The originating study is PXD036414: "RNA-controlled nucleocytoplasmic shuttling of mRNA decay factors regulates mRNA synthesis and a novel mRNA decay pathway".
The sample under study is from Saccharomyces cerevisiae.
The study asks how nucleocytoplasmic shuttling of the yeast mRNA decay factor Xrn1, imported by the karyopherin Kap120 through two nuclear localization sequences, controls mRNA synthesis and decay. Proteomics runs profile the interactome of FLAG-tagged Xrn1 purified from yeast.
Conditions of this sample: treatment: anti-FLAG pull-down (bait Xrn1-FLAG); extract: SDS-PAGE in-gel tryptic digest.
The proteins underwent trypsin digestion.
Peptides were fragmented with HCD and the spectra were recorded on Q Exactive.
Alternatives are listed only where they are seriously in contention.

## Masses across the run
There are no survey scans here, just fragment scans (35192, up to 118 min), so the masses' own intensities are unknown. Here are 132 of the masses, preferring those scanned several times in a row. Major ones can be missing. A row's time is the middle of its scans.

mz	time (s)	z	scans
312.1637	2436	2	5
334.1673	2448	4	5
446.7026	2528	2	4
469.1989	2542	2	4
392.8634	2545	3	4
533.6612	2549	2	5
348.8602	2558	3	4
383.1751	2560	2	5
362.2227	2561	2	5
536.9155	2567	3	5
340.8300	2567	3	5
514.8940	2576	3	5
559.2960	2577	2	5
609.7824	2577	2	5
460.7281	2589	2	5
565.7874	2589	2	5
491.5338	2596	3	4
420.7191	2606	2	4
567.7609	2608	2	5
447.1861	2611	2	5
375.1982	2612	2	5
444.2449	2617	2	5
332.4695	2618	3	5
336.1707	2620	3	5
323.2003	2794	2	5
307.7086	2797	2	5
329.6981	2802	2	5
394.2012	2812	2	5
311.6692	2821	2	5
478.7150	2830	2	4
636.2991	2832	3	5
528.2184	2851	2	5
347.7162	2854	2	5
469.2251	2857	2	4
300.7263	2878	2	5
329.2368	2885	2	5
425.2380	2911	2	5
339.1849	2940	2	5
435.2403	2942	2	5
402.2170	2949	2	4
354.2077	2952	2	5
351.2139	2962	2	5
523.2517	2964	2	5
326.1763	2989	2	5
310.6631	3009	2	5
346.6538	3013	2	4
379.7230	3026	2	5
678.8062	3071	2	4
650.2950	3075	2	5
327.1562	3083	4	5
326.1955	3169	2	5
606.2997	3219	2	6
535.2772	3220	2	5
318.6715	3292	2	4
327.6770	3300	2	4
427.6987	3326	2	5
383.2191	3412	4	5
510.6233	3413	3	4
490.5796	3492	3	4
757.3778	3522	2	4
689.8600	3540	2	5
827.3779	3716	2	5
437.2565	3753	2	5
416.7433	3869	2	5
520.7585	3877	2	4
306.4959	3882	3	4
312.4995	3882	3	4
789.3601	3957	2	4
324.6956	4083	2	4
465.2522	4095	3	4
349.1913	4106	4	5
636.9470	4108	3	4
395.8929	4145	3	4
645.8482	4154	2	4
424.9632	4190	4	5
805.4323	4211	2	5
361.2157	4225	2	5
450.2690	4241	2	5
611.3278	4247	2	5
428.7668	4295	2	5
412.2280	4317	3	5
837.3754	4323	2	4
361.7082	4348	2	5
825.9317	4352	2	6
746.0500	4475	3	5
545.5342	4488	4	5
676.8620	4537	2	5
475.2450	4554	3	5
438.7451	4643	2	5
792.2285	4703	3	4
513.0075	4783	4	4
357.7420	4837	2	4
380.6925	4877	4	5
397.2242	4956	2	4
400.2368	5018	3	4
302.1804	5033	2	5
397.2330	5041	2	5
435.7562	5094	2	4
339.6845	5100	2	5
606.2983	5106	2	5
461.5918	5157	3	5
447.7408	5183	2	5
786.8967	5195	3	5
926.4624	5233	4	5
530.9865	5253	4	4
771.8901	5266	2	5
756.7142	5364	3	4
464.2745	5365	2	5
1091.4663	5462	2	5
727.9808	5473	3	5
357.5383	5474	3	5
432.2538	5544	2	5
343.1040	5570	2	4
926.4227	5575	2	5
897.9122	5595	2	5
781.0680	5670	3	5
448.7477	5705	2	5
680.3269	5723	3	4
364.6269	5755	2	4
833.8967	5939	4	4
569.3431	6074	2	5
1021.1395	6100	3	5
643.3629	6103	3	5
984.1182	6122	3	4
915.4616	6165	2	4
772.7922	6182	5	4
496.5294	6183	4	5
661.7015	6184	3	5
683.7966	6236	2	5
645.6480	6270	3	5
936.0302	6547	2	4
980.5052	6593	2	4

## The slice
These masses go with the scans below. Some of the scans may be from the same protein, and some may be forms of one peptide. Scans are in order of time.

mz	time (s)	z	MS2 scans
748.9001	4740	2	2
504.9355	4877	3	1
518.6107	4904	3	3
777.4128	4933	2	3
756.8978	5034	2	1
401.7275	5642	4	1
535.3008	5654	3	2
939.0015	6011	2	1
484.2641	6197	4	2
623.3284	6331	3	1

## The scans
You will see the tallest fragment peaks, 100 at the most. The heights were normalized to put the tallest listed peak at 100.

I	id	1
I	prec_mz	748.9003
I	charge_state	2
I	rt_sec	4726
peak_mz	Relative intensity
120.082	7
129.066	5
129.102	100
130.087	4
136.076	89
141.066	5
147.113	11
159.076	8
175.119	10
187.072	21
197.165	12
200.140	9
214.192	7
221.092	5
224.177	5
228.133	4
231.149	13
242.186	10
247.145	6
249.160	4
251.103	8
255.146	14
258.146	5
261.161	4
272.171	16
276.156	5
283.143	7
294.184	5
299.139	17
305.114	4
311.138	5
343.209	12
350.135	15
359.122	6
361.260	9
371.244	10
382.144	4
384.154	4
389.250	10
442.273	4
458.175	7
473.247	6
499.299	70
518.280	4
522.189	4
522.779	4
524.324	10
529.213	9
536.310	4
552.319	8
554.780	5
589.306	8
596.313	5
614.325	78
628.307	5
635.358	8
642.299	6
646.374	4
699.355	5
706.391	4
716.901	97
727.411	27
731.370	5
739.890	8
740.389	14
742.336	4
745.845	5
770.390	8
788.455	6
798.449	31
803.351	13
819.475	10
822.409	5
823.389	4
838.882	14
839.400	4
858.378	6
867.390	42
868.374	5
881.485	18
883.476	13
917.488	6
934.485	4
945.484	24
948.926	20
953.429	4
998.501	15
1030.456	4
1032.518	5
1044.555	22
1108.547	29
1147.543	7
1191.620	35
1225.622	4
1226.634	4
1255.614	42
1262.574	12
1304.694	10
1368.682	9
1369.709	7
Interpreted peaks: 120.082 [imm F], 136.076 [imm Y], 175.119 [y(1)], 214.192 [a(2)], 224.177 [b(2)-H2O], 228.133 [internal GVA], 242.186 [b(2)], 255.146 [y(2)-NH3], 261.161 [internal IF], 272.171 [y(2)], 283.143 [internal FY-CO], 311.138 [internal FY], 343.209 [y(3)], 361.260 [a(3)], 371.244 [b(3)-H2O], 382.144 [internal YM[+15.9949]A], 389.250 [b(3)], 442.273 [y(4)], 458.175 [internal FYM[+15.9949]], 473.247 [y(9)^2], 499.299 [y(5)], 522.779 [y(10)-CH4SO^2], 524.324 [a(4)], 529.213 [internal FYM[+15.9949]A], 552.319 [b(4)], 554.780 [y(10)^2], 596.313 [y(6)-H2O], 614.325 [y(6)], 628.307 [y(11)^2], 635.358 [b(5)-CH4SO], 699.355 [b(5)], 706.391 [b(6)-CH4SO], 716.901 [precursor-CH4SO^2], 727.411 [y(7)], 739.890 [precursor-H2O^2], 740.389 [precursor-NH3^2], 770.390 [b(6)], 798.449 [y(8)], 819.475 [b(7)-CH4SO], 881.485 [y(9)-CH4SO], 883.476 [b(7)], 945.484 [y(9)], 998.501 [b(8)], 1108.547 [y(10)], 1191.620 [y(11)-CH4SO], 1225.622 [b(11)], 1226.634 [b(11) iso1], 1255.614 [y(11)], 1304.694 [y(12)-CH4SO], 1368.682 [y(12)]
Sequence: KIFYM[+15.9949]AIDGVAPR
Probability: 99%
From: 5'-3' exoribonuclease 1 (XRN1, P22147)

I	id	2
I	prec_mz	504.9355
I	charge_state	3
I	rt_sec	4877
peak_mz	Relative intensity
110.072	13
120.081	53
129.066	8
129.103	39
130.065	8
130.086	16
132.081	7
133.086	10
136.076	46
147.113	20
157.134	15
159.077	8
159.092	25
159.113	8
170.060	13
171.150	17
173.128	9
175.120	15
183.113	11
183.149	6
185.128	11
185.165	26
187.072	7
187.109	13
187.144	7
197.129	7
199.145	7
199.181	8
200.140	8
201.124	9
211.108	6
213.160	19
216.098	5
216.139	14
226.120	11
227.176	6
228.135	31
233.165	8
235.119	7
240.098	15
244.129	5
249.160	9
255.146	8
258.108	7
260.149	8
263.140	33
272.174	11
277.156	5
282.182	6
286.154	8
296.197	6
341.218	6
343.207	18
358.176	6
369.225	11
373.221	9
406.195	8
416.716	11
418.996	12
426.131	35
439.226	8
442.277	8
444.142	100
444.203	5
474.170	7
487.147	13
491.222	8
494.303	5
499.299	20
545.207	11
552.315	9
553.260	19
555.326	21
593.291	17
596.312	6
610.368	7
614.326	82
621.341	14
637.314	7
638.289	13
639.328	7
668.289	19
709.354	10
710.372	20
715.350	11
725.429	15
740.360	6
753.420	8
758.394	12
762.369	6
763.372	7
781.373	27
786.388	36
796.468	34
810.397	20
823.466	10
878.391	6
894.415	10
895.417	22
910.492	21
Compared with scan 1, the neutral mass is about 16.00 Da heavier. Shared peaks include that scan's b(4), y(1), y(2), y(3), y(4), y(5) and y(6). Moved by the same mass: scan 1's b(5) to 715.350, b(6) to 786.388.
Interpreted peaks: 120.081 [imm F], 136.076 [imm Y], 175.120 [y(1)], 228.135 [internal GVA], 255.146 [y(2)-NH3], 272.174 [y(2)], 343.207 [y(3)], 358.176 [b(5)^2], 442.277 [y(4)], 474.170 [internal FYM[+31.9898]], 499.299 [y(5)], 545.207 [internal FYM[+31.9898]A], 552.315 [b(4)], 596.312 [y(6)-H2O], 614.326 [y(6)], 710.372 [y(7)-NH3], 715.350 [b(5)], 758.394 [a(6)], 786.388 [b(6)]
Sequence: KIFYM[+31.9898]AIDGVAPR
Probability: 90%
From: 5'-3' exoribonuclease 1 (XRN1, P22147)

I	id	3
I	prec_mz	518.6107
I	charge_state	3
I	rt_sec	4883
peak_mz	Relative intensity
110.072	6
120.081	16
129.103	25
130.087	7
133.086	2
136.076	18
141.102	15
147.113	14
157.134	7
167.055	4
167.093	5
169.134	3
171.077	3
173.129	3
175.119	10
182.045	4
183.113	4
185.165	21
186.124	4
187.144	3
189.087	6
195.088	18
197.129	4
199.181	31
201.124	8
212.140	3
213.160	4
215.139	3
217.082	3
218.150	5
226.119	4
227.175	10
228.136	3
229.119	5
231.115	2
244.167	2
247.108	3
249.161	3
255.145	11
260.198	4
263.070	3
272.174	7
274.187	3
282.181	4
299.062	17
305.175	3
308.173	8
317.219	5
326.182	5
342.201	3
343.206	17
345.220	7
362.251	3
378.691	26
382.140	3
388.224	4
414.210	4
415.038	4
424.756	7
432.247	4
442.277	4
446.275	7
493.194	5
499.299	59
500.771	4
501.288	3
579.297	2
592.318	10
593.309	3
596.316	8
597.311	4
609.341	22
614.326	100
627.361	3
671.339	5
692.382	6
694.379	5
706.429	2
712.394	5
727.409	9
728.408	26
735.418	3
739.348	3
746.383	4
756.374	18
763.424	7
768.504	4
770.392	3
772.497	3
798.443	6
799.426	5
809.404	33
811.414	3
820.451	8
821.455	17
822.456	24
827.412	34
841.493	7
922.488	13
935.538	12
Compared with scan 1, the neutral mass is about 57.02 Da heavier. The peaks in common include scan 1's y(1), y(2), y(3), y(4), y(5), y(6), y(7) and y(8). Shifted by that mass: scan 1's b(3) to 446.275, b(4) to 609.341, b(5) to 756.374, b(6) to 827.412.
Interpreted peaks: 120.081 [imm F], 136.076 [imm Y], 141.102 [b(2)-H2O^2], 175.119 [y(1)], 186.124 [b(1)], 201.124 [internal ID-CO], 228.136 [internal GVA], 229.119 [internal ID], 255.145 [y(2)-NH3], 272.174 [y(2)], 282.181 [b(2)-NH3], 305.175 [b(4)^2], 326.182 [y(3)-NH3], 343.206 [y(3)], 378.691 [b(5)^2], 382.140 [internal YM[+15.9949]A], 414.210 [b(6)^2], 442.277 [y(4)], 446.275 [b(3)], 499.299 [y(5)], 592.318 [b(4)-NH3], 596.316 [y(6)-H2O], 609.341 [b(4)], 614.326 [y(6)], 727.409 [y(7)], 739.348 [b(5)-NH3], 756.374 [b(5)], 798.443 [y(8)], 809.404 [b(6)-H2O], 827.412 [b(6)], 922.488 [b(7)-H2O]
Sequence: [+57.0215]-KIFYM[+15.9949]AIDGVAPR
Probability: 55%
Alternative assignments: K[+57.0215]IFYM[+15.9949]AIDGVAPR (confidence 30%)
The site of the modification is ambiguous.
From: 5'-3' exoribonuclease 1 (XRN1, P22147)

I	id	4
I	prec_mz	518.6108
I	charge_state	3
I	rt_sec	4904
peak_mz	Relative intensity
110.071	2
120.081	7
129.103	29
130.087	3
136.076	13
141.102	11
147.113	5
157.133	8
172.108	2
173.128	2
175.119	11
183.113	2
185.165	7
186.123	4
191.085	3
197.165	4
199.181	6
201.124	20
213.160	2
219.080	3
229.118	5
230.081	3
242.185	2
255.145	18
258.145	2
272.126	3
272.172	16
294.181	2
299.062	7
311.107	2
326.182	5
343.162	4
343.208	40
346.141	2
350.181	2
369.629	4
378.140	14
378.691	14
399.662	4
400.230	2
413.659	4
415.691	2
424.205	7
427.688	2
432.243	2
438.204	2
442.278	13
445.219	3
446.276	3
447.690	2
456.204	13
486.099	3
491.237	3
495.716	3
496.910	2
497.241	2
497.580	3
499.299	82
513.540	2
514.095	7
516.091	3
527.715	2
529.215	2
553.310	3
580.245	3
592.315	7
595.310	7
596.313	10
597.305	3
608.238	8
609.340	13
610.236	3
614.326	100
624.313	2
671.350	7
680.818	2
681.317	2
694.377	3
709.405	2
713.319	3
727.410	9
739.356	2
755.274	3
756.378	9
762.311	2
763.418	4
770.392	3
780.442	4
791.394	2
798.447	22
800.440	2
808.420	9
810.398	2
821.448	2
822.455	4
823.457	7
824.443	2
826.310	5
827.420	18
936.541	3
Relative to scan 1, the neutral mass is about 57.02 Da heavier. Shared peaks include that scan's y(1), y(2), y(3), y(4), y(5), y(6), y(7) and y(8). Moved by the same mass: scan 1's b(3) to 446.276, b(4) to 609.340, b(5) to 756.378, b(6) to 827.420.
Interpreted peaks: 120.081 [imm F], 136.076 [imm Y], 141.102 [b(2)-H2O^2], 172.108 [y(3)^2], 175.119 [y(1)], 186.123 [b(1)], 191.085 [internal M[+15.9949]A-CO], 201.124 [internal ID-CO], 219.080 [internal M[+15.9949]A], 229.118 [internal ID], 255.145 [y(2)-NH3], 272.126 [internal DGV], 272.172 [y(2)], 311.107 [internal YM[+15.9949]], 326.182 [y(3)-NH3], 343.162 [internal DGVA], 343.208 [y(3)], 378.691 [b(5)^2], 442.278 [y(4)], 446.276 [b(3)], 499.299 [y(5)], 529.215 [internal FYM[+15.9949]A], 592.315 [b(4)-NH3], 596.313 [y(6)-H2O], 597.305 [y(6)-NH3], 609.340 [b(4)], 614.326 [y(6)], 709.405 [y(7)-H2O], 727.410 [y(7)], 739.356 [b(5)-NH3], 756.378 [b(5)], 763.418 [b(6)-CH4SO], 780.442 [y(8)-H2O], 798.447 [y(8)], 827.420 [b(6)]
Sequence: [+57.0215]-KIFYM[+15.9949]AIDGVAPR
Probability: 50%
Alternative assignments: K[+57.0215]IFYM[+15.9949]AIDGVAPR (confidence 10%)
The site of the modification is ambiguous.
From: 5'-3' exoribonuclease 1 (XRN1, P22147), if the peptide is right

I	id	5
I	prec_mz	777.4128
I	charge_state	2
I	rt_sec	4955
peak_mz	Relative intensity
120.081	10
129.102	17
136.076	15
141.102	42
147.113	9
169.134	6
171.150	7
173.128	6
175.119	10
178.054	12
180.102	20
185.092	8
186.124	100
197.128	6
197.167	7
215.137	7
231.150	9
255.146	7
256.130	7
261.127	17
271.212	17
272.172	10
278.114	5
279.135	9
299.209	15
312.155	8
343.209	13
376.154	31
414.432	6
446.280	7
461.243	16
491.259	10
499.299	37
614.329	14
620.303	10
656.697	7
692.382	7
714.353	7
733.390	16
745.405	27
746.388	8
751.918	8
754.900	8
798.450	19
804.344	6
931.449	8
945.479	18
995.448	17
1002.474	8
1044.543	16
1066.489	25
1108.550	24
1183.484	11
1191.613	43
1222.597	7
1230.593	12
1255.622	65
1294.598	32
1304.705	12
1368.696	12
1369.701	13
Interpreted peaks: 120.081 [imm F], 136.076 [imm Y], 175.119 [y(1)], 255.146 [y(2)-NH3], 271.212 [a(2)], 272.172 [y(2)], 299.209 [b(2)], 343.209 [y(3)], 446.280 [b(3)], 499.299 [y(5)], 614.329 [y(6)], 692.382 [b(5)-CH4SO], 798.450 [y(8)], 945.479 [y(9)], 1108.550 [y(10)], 1191.613 [y(11)-CH4SO], 1255.622 [y(11)], 1304.705 [y(12)-CH4SO], 1368.696 [y(12)], 1369.701 [y(12) iso1]
Sequence: K[+57.0215]IFYM[+15.9949]AIDGVAPR
Probability: 45%
Alternative assignments: [+57.0215]-KIFYM[+15.9949]AIDGVAPR (confidence 45%)
The site of the modification is ambiguous.
From: 5'-3' exoribonuclease 1 (XRN1, P22147)

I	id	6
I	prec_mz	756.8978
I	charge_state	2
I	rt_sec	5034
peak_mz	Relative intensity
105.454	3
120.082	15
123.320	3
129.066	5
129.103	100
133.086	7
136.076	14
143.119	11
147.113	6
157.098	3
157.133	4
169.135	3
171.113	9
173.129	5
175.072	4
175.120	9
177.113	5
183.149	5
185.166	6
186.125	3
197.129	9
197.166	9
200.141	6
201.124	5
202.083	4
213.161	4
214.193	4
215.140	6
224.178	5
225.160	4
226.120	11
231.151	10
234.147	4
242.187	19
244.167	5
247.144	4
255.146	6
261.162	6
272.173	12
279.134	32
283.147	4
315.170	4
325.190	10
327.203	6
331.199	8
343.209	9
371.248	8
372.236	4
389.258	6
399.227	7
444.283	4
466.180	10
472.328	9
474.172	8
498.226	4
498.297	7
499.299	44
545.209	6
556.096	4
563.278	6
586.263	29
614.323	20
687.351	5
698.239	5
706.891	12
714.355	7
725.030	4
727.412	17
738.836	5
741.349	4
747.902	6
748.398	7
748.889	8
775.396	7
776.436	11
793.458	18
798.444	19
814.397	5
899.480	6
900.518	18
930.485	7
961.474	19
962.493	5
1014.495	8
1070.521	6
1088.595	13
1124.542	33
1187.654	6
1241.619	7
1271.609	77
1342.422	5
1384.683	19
The same neutral mass as scan 2, in a different charge state, but 3 min later. Shared peaks include that scan's y(1), y(2), y(3), y(5) and y(6).
Interpreted peaks: 120.082 [imm F], 129.103 [internal GV-CO], 136.076 [imm Y], 143.119 [internal VA-CO], 157.098 [internal GV], 171.113 [internal VA], 175.120 [y(1)], 214.193 [a(2)], 224.178 [b(2)-H2O], 225.160 [b(2)-NH3], 242.187 [b(2)], 255.146 [y(2)-NH3], 261.162 [internal IF], 272.173 [y(2)], 325.190 [internal GVAP], 343.209 [y(3)], 371.248 [b(3)-H2O], 389.258 [b(3)], 474.172 [internal FYM[+31.9898]], 499.299 [y(5)], 545.209 [internal FYM[+31.9898]A], 614.323 [y(6)], 727.412 [y(7)], 747.902 [precursor-H2O^2], 748.398 [precursor-NH3^2], 798.444 [y(8)], 899.480 [b(7)], 961.474 [y(9)], 1014.495 [b(8)], 1124.542 [y(10)], 1241.619 [b(11)], 1271.609 [y(11)], 1384.683 [y(12)]
Sequence: KIFYM[+31.9898]AIDGVAPR
Probability: 90%
From: 5'-3' exoribonuclease 1 (XRN1, P22147)

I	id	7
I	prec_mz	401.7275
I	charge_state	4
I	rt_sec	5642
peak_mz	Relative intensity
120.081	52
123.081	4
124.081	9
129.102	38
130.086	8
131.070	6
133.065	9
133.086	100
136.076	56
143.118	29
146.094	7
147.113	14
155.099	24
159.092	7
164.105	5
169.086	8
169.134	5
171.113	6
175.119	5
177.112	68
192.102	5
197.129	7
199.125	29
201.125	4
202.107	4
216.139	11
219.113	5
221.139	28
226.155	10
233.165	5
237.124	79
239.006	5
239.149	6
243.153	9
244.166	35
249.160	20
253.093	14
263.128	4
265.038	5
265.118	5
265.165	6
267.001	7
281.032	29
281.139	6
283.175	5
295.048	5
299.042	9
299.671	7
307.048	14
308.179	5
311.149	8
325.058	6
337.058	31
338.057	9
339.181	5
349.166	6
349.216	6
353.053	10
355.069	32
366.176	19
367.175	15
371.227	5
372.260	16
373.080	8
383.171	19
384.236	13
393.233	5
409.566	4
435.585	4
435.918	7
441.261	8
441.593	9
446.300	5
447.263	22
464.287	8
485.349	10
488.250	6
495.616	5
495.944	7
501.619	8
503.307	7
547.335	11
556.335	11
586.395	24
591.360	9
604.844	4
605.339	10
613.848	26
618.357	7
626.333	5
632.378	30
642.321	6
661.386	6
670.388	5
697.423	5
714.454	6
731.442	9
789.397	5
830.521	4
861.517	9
Interpreted peaks: 120.081 [imm F], 129.102 [y(1)-H2O], 130.086 [y(1)-NH3], 136.076 [imm Y], 147.113 [y(1)], 226.155 [y(2)-H2O], 237.124 [a(2)], 244.166 [y(2)], 265.118 [b(2)], 349.216 [y(6)-NH3^2], 366.176 [internal IDH], 371.227 [y(9)^3], 372.260 [y(3)], 409.566 [y(10)^3], 447.263 [y(11)^3], 485.349 [y(4)], 501.619 [y(12)^3], 547.335 [y(9)-H2O^2], 556.335 [y(9)^2], 586.395 [y(5)], 604.844 [y(10)-H2O^2], 605.339 [y(10)-NH3^2], 613.848 [y(10)^2], 661.386 [y(11)-H2O^2], 670.388 [y(11)^2], 697.423 [y(6)-NH3], 714.454 [y(6)], 861.517 [y(7)]
Sequence: TYIDHLFQTIKPK
Probability: 99%
From: 5'-3' exoribonuclease 1 (XRN1, P22147)

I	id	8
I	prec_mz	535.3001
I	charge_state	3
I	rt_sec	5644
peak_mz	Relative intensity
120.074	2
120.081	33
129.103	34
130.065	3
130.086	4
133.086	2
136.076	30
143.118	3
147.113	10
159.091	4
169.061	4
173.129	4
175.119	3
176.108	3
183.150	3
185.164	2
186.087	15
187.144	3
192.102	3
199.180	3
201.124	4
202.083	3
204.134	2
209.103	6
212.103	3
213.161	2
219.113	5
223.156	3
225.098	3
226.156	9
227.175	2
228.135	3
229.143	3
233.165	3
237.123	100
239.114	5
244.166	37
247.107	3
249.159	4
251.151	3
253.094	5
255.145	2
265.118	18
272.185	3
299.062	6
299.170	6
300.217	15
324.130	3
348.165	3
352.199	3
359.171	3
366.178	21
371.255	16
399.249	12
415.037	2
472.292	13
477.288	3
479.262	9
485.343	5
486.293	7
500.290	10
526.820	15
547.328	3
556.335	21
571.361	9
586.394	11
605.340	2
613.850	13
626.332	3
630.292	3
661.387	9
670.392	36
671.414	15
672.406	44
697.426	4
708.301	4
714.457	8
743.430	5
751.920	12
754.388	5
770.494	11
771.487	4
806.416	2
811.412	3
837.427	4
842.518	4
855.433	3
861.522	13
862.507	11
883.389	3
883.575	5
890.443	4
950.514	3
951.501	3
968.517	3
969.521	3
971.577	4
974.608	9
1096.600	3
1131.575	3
The same neutral mass as scan 7, in a different charge state and at about the same time. The peaks in common include that scan's y(2), y(4), y(5), y(6), y(7), y(9)^2, y(10)^2 and y(11)^2.
Interpreted peaks: 120.081 [imm F], 129.103 [y(1)-H2O], 130.086 [y(1)-NH3], 136.076 [imm Y], 147.113 [y(1)], 223.156 [internal HL-CO], 225.098 [internal DH-CO], 226.156 [y(2)-H2O], 237.123 [a(2)], 244.166 [y(2)], 247.107 [b(2)-H2O], 251.151 [internal HL], 253.094 [internal DH], 265.118 [b(2)], 366.178 [internal IDH], 479.262 [internal IDHL], 485.343 [y(4)], 547.328 [y(9)-H2O^2], 556.335 [y(9)^2], 586.394 [y(5)], 605.340 [y(10)-NH3^2], 613.850 [y(10)^2], 630.292 [b(5)], 661.387 [y(11)-H2O^2], 670.392 [y(11)^2], 697.426 [y(6)-NH3], 714.457 [y(6)], 751.920 [y(12)^2], 861.522 [y(7)], 890.443 [b(7)], 974.608 [y(8)]
Sequence: TYIDHLFQTIKPK
Probability: 99%
From: 5'-3' exoribonuclease 1 (XRN1, P22147)

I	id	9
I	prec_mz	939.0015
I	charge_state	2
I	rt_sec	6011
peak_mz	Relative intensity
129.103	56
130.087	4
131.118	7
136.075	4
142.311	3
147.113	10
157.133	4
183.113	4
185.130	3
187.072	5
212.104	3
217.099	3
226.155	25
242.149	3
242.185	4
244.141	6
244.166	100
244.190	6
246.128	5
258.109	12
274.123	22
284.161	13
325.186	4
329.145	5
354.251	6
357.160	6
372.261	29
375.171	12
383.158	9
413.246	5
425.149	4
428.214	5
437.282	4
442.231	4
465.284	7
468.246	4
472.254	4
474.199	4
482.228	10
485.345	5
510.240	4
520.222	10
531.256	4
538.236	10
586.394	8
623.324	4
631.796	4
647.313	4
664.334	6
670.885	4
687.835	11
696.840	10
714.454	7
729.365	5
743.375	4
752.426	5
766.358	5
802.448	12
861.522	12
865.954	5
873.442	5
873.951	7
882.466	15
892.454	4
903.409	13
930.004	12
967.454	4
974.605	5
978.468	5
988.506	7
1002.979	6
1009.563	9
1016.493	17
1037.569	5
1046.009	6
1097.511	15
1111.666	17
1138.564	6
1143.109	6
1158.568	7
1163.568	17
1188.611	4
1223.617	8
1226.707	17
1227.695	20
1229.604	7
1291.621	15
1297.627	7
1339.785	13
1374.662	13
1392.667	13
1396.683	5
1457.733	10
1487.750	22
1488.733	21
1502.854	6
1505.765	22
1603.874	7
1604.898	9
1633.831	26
Compared with scan 7, the neutral mass is about 273.11 Da heavier. The peaks in common include scan 7's y(1), y(2), y(3), y(4), y(5), y(6) and y(7). Shifted by that mass: scan 7's b(2) to 538.236 (b(4) here).
Interpreted peaks: 129.103 [y(1)-H2O], 130.087 [y(1)-NH3], 136.075 [imm Y], 147.113 [y(1)], 226.155 [y(2)-H2O], 242.185 [internal IK], 244.166 [y(2)], 246.128 [a(2)], 274.123 [b(2)], 354.251 [y(3)-H2O], 357.160 [b(3)-H2O], 372.261 [y(3)], 375.171 [b(3)], 425.149 [internal C[+57.0215]TY], 485.345 [y(4)], 510.240 [a(4)], 520.222 [b(4)-H2O], 538.236 [b(4)], 586.394 [y(5)], 687.835 [b(11)-H2O^2], 696.840 [b(11)^2], 714.454 [y(6)], 766.358 [b(6)], 802.448 [y(13)^2], 861.522 [y(7)], 865.954 [b(14)^2], 873.951 [y(14)-NH3^2], 882.466 [y(14)^2], 903.409 [b(7)], 930.004 [precursor-H2O^2], 974.605 [y(8)], 1016.493 [b(8)], 1111.666 [y(9)], 1163.568 [b(9)], 1226.707 [y(10)], 1291.621 [b(10)], 1339.785 [y(11)], 1374.662 [b(11)-H2O], 1392.667 [b(11)], 1487.750 [b(12)-H2O], 1488.733 [b(12)-NH3], 1502.854 [y(12)], 1505.765 [b(12)], 1603.874 [y(13)], 1633.831 [b(13)]
Sequence: IC[+57.0215]TYIDHLFQTIKPK
Probability: 99%
From: 5'-3' exoribonuclease 1 (XRN1, P22147)
Likely interfering peptide: GEAIAVAIAQM[+15.9949]STVDLASC[+57.0215]DHGVVASVK/3 at m/z 939.14, with 187.072 [b(2)], 258.109 [b(3)], 442.231 [b(5)], 1158.568 [y(11)], 1229.604 [y(12)]

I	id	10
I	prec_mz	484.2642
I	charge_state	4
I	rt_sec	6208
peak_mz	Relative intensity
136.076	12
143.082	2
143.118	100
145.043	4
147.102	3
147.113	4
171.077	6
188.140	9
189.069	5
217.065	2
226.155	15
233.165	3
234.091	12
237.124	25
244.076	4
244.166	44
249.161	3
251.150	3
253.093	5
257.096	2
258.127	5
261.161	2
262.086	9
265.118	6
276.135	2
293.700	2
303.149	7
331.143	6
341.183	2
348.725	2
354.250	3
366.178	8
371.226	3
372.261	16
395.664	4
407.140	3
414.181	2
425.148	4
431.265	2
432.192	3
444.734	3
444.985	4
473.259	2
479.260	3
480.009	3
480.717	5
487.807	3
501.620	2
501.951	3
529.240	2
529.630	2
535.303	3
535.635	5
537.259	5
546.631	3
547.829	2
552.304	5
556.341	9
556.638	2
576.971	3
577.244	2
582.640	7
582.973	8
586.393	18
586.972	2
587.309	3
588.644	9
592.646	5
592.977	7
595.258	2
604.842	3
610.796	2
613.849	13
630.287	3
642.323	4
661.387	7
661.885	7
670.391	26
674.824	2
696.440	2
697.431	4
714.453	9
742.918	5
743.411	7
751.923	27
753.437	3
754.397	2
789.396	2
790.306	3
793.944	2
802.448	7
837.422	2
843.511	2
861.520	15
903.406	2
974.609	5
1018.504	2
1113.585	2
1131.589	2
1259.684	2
Relative to scan 9, the neutral mass is about 57.04 Da heavier. Recurring here: scan 9's y(1), y(2), y(3), y(5), y(6), y(7), y(8) and y(13)^2.
Interpreted peaks: 136.076 [imm Y], 143.118 [a(1)], 147.113 [y(1)], 226.155 [y(2)-H2O], 233.165 [internal LF-CO], 234.091 [internal C[+57.0215]T-CO], 237.124 [internal TY-CO], 244.076 [internal C[+57.0215]T-H2O], 244.166 [y(2)], 251.150 [internal HL], 253.093 [internal DH], 261.161 [internal LF], 262.086 [internal C[+57.0215]T], 265.118 [internal TY], 276.135 [internal FQ], 293.700 [y(5)^2], 303.149 [a(2)], 331.143 [b(2)], 348.725 [y(6)-H2O^2], 354.250 [y(3)-H2O], 366.178 [internal IDH], 371.226 [y(9)^3], 372.261 [y(3)], 407.140 [internal C[+57.0215]TY-H2O], 414.181 [b(3)-H2O], 425.148 [internal C[+57.0215]TY], 431.265 [y(7)^2], 432.192 [b(3)], 479.260 [internal IDHL], 480.009 [precursor-NH3^4], 480.717 [b(7)^2], 487.807 [y(8)^2], 501.620 [y(12)^3], 501.951 [y(12)^3 iso1], 529.240 [internal YIDH], 535.303 [y(13)^3], 535.635 [y(13)^3 iso1], 537.259 [b(8)^2], 547.829 [y(9)-NH3^2], 556.341 [y(9)^2], 577.244 [b(4)-H2O], 586.393 [y(5)], 588.644 [y(14)^3], 595.258 [b(4)], 604.842 [y(10)-H2O^2], 610.796 [b(9)^2], 613.849 [y(10)^2], 661.387 [y(11)-H2O^2], 661.885 [y(11)-NH3^2], 670.391 [y(11)^2], 674.824 [b(10)^2], 696.440 [y(6)-H2O], 697.431 [y(6)-NH3], 714.453 [y(6)], 742.918 [y(12)-H2O^2], 743.411 [y(12)-NH3^2], 751.923 [y(12)^2], 802.448 [y(13)^2], 837.422 [b(13)-NH3^2], 843.511 [y(7)-H2O], 861.520 [y(7)], 974.609 [y(8)]
Sequence: [+57.0215]-IC[+57.0215]TYIDHLFQTIKPK
Probability: 80%
From: 5'-3' exoribonuclease 1 (XRN1, P22147), if the peptide is right

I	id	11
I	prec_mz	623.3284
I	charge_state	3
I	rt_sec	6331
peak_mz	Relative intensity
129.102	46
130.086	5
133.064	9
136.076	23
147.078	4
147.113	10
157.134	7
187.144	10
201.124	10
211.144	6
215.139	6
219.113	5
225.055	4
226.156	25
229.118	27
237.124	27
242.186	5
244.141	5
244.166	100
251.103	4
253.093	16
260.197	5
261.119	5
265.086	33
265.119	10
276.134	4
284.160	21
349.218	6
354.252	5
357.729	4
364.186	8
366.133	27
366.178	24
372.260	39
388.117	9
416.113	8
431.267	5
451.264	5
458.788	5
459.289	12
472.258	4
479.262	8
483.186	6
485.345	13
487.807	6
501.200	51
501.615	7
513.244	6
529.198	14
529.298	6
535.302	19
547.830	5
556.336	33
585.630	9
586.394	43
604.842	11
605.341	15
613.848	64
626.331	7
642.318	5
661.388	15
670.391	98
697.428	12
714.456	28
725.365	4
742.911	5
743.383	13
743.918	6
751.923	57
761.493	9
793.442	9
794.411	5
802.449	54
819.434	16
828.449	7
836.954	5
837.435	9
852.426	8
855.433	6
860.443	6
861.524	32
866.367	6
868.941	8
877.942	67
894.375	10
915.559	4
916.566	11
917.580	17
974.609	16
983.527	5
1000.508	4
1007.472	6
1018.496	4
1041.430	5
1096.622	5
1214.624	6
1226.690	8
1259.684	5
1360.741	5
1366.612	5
Relative to scan 9, the neutral mass is about 9.03 Da lighter. Recurring here: that scan's y(3), y(4), y(5), y(6), y(7), y(8), y(10) and y(13)^2. Moved by the same mass, divided by the ion's charge: scan 9's b(4) to 529.198, b(7) to 894.375, y(14)^2 to 877.942.
Interpreted peaks: 129.102 [y(1)-H2O], 130.086 [y(1)-NH3], 136.076 [imm Y], 147.113 [y(1)], 187.144 [internal TI-CO], 201.124 [internal ID-CO], 215.139 [internal TI], 226.156 [y(2)-H2O], 229.118 [internal ID], 237.124 [internal TY-CO], 242.186 [internal IK], 244.166 [y(2)], 253.093 [internal DH], 265.086 [b(2)], 265.119 [internal TY], 276.134 [internal FQ], 349.218 [y(6)-NH3^2], 354.252 [y(3)-H2O], 357.729 [y(6)^2], 366.133 [b(3)], 366.178 [internal IDH], 372.260 [y(3)], 416.113 [internal C[+47.9847]TY], 431.267 [y(7)^2], 479.262 [internal IDHL], 485.345 [y(4)], 487.807 [y(8)^2], 501.200 [a(4)], 501.615 [y(12)^3], 513.244 [internal DHLF], 529.198 [b(4)], 535.302 [y(13)^3], 556.336 [y(9)^2], 585.630 [y(14)^3], 586.394 [y(5)], 604.842 [y(10)-H2O^2], 605.341 [y(10)-NH3^2], 613.848 [y(10)^2], 661.388 [y(11)-H2O^2], 670.391 [y(11)^2], 697.428 [y(6)-NH3], 714.456 [y(6)], 742.911 [y(12)-H2O^2], 751.923 [y(12)^2], 793.442 [y(13)-H2O^2], 802.449 [y(13)^2], 852.426 [b(14)-H2O^2], 861.524 [y(7)], 866.367 [a(7)], 868.941 [y(14)-H2O^2], 877.942 [y(14)^2], 894.375 [b(7)], 974.609 [y(8)], 1226.690 [y(10)], 1366.612 [b(11)-NH3]
Sequence: IC[+47.9847]TYIDHLFQTIKPK
Probability: 90%
From: 5'-3' exoribonuclease 1 (XRN1, P22147)

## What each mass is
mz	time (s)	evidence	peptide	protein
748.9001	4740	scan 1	KIFYM[+15.9949]AIDGVAPR	XRN1
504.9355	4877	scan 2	KIFYM[+31.9898]AIDGVAPR	XRN1
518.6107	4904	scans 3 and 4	[+57.0215]-KIFYM[+15.9949]AIDGVAPR (site uncertain)	XRN1
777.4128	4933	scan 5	K[+57.0215]IFYM[+15.9949]AIDGVAPR (site uncertain)	XRN1
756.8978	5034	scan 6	KIFYM[+31.9898]AIDGVAPR	XRN1
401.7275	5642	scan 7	TYIDHLFQTIKPK	XRN1
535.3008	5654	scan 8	TYIDHLFQTIKPK	XRN1
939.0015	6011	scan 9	IC[+57.0215]TYIDHLFQTIKPK	XRN1
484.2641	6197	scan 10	[+57.0215]-IC[+57.0215]TYIDHLFQTIKPK (uncertain)	XRN1, if the peptide is right
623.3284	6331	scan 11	IC[+47.9847]TYIDHLFQTIKPK	XRN1

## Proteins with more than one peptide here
- Scans 1, 2, 3, 5, 6, 7, 8, 9 and 11: 3 peptides of 5'-3' exoribonuclease 1 (XRN1, P22147). These scans cover residues 64-91 of its 1528 residues. Scans 4 and 10 may belong here too.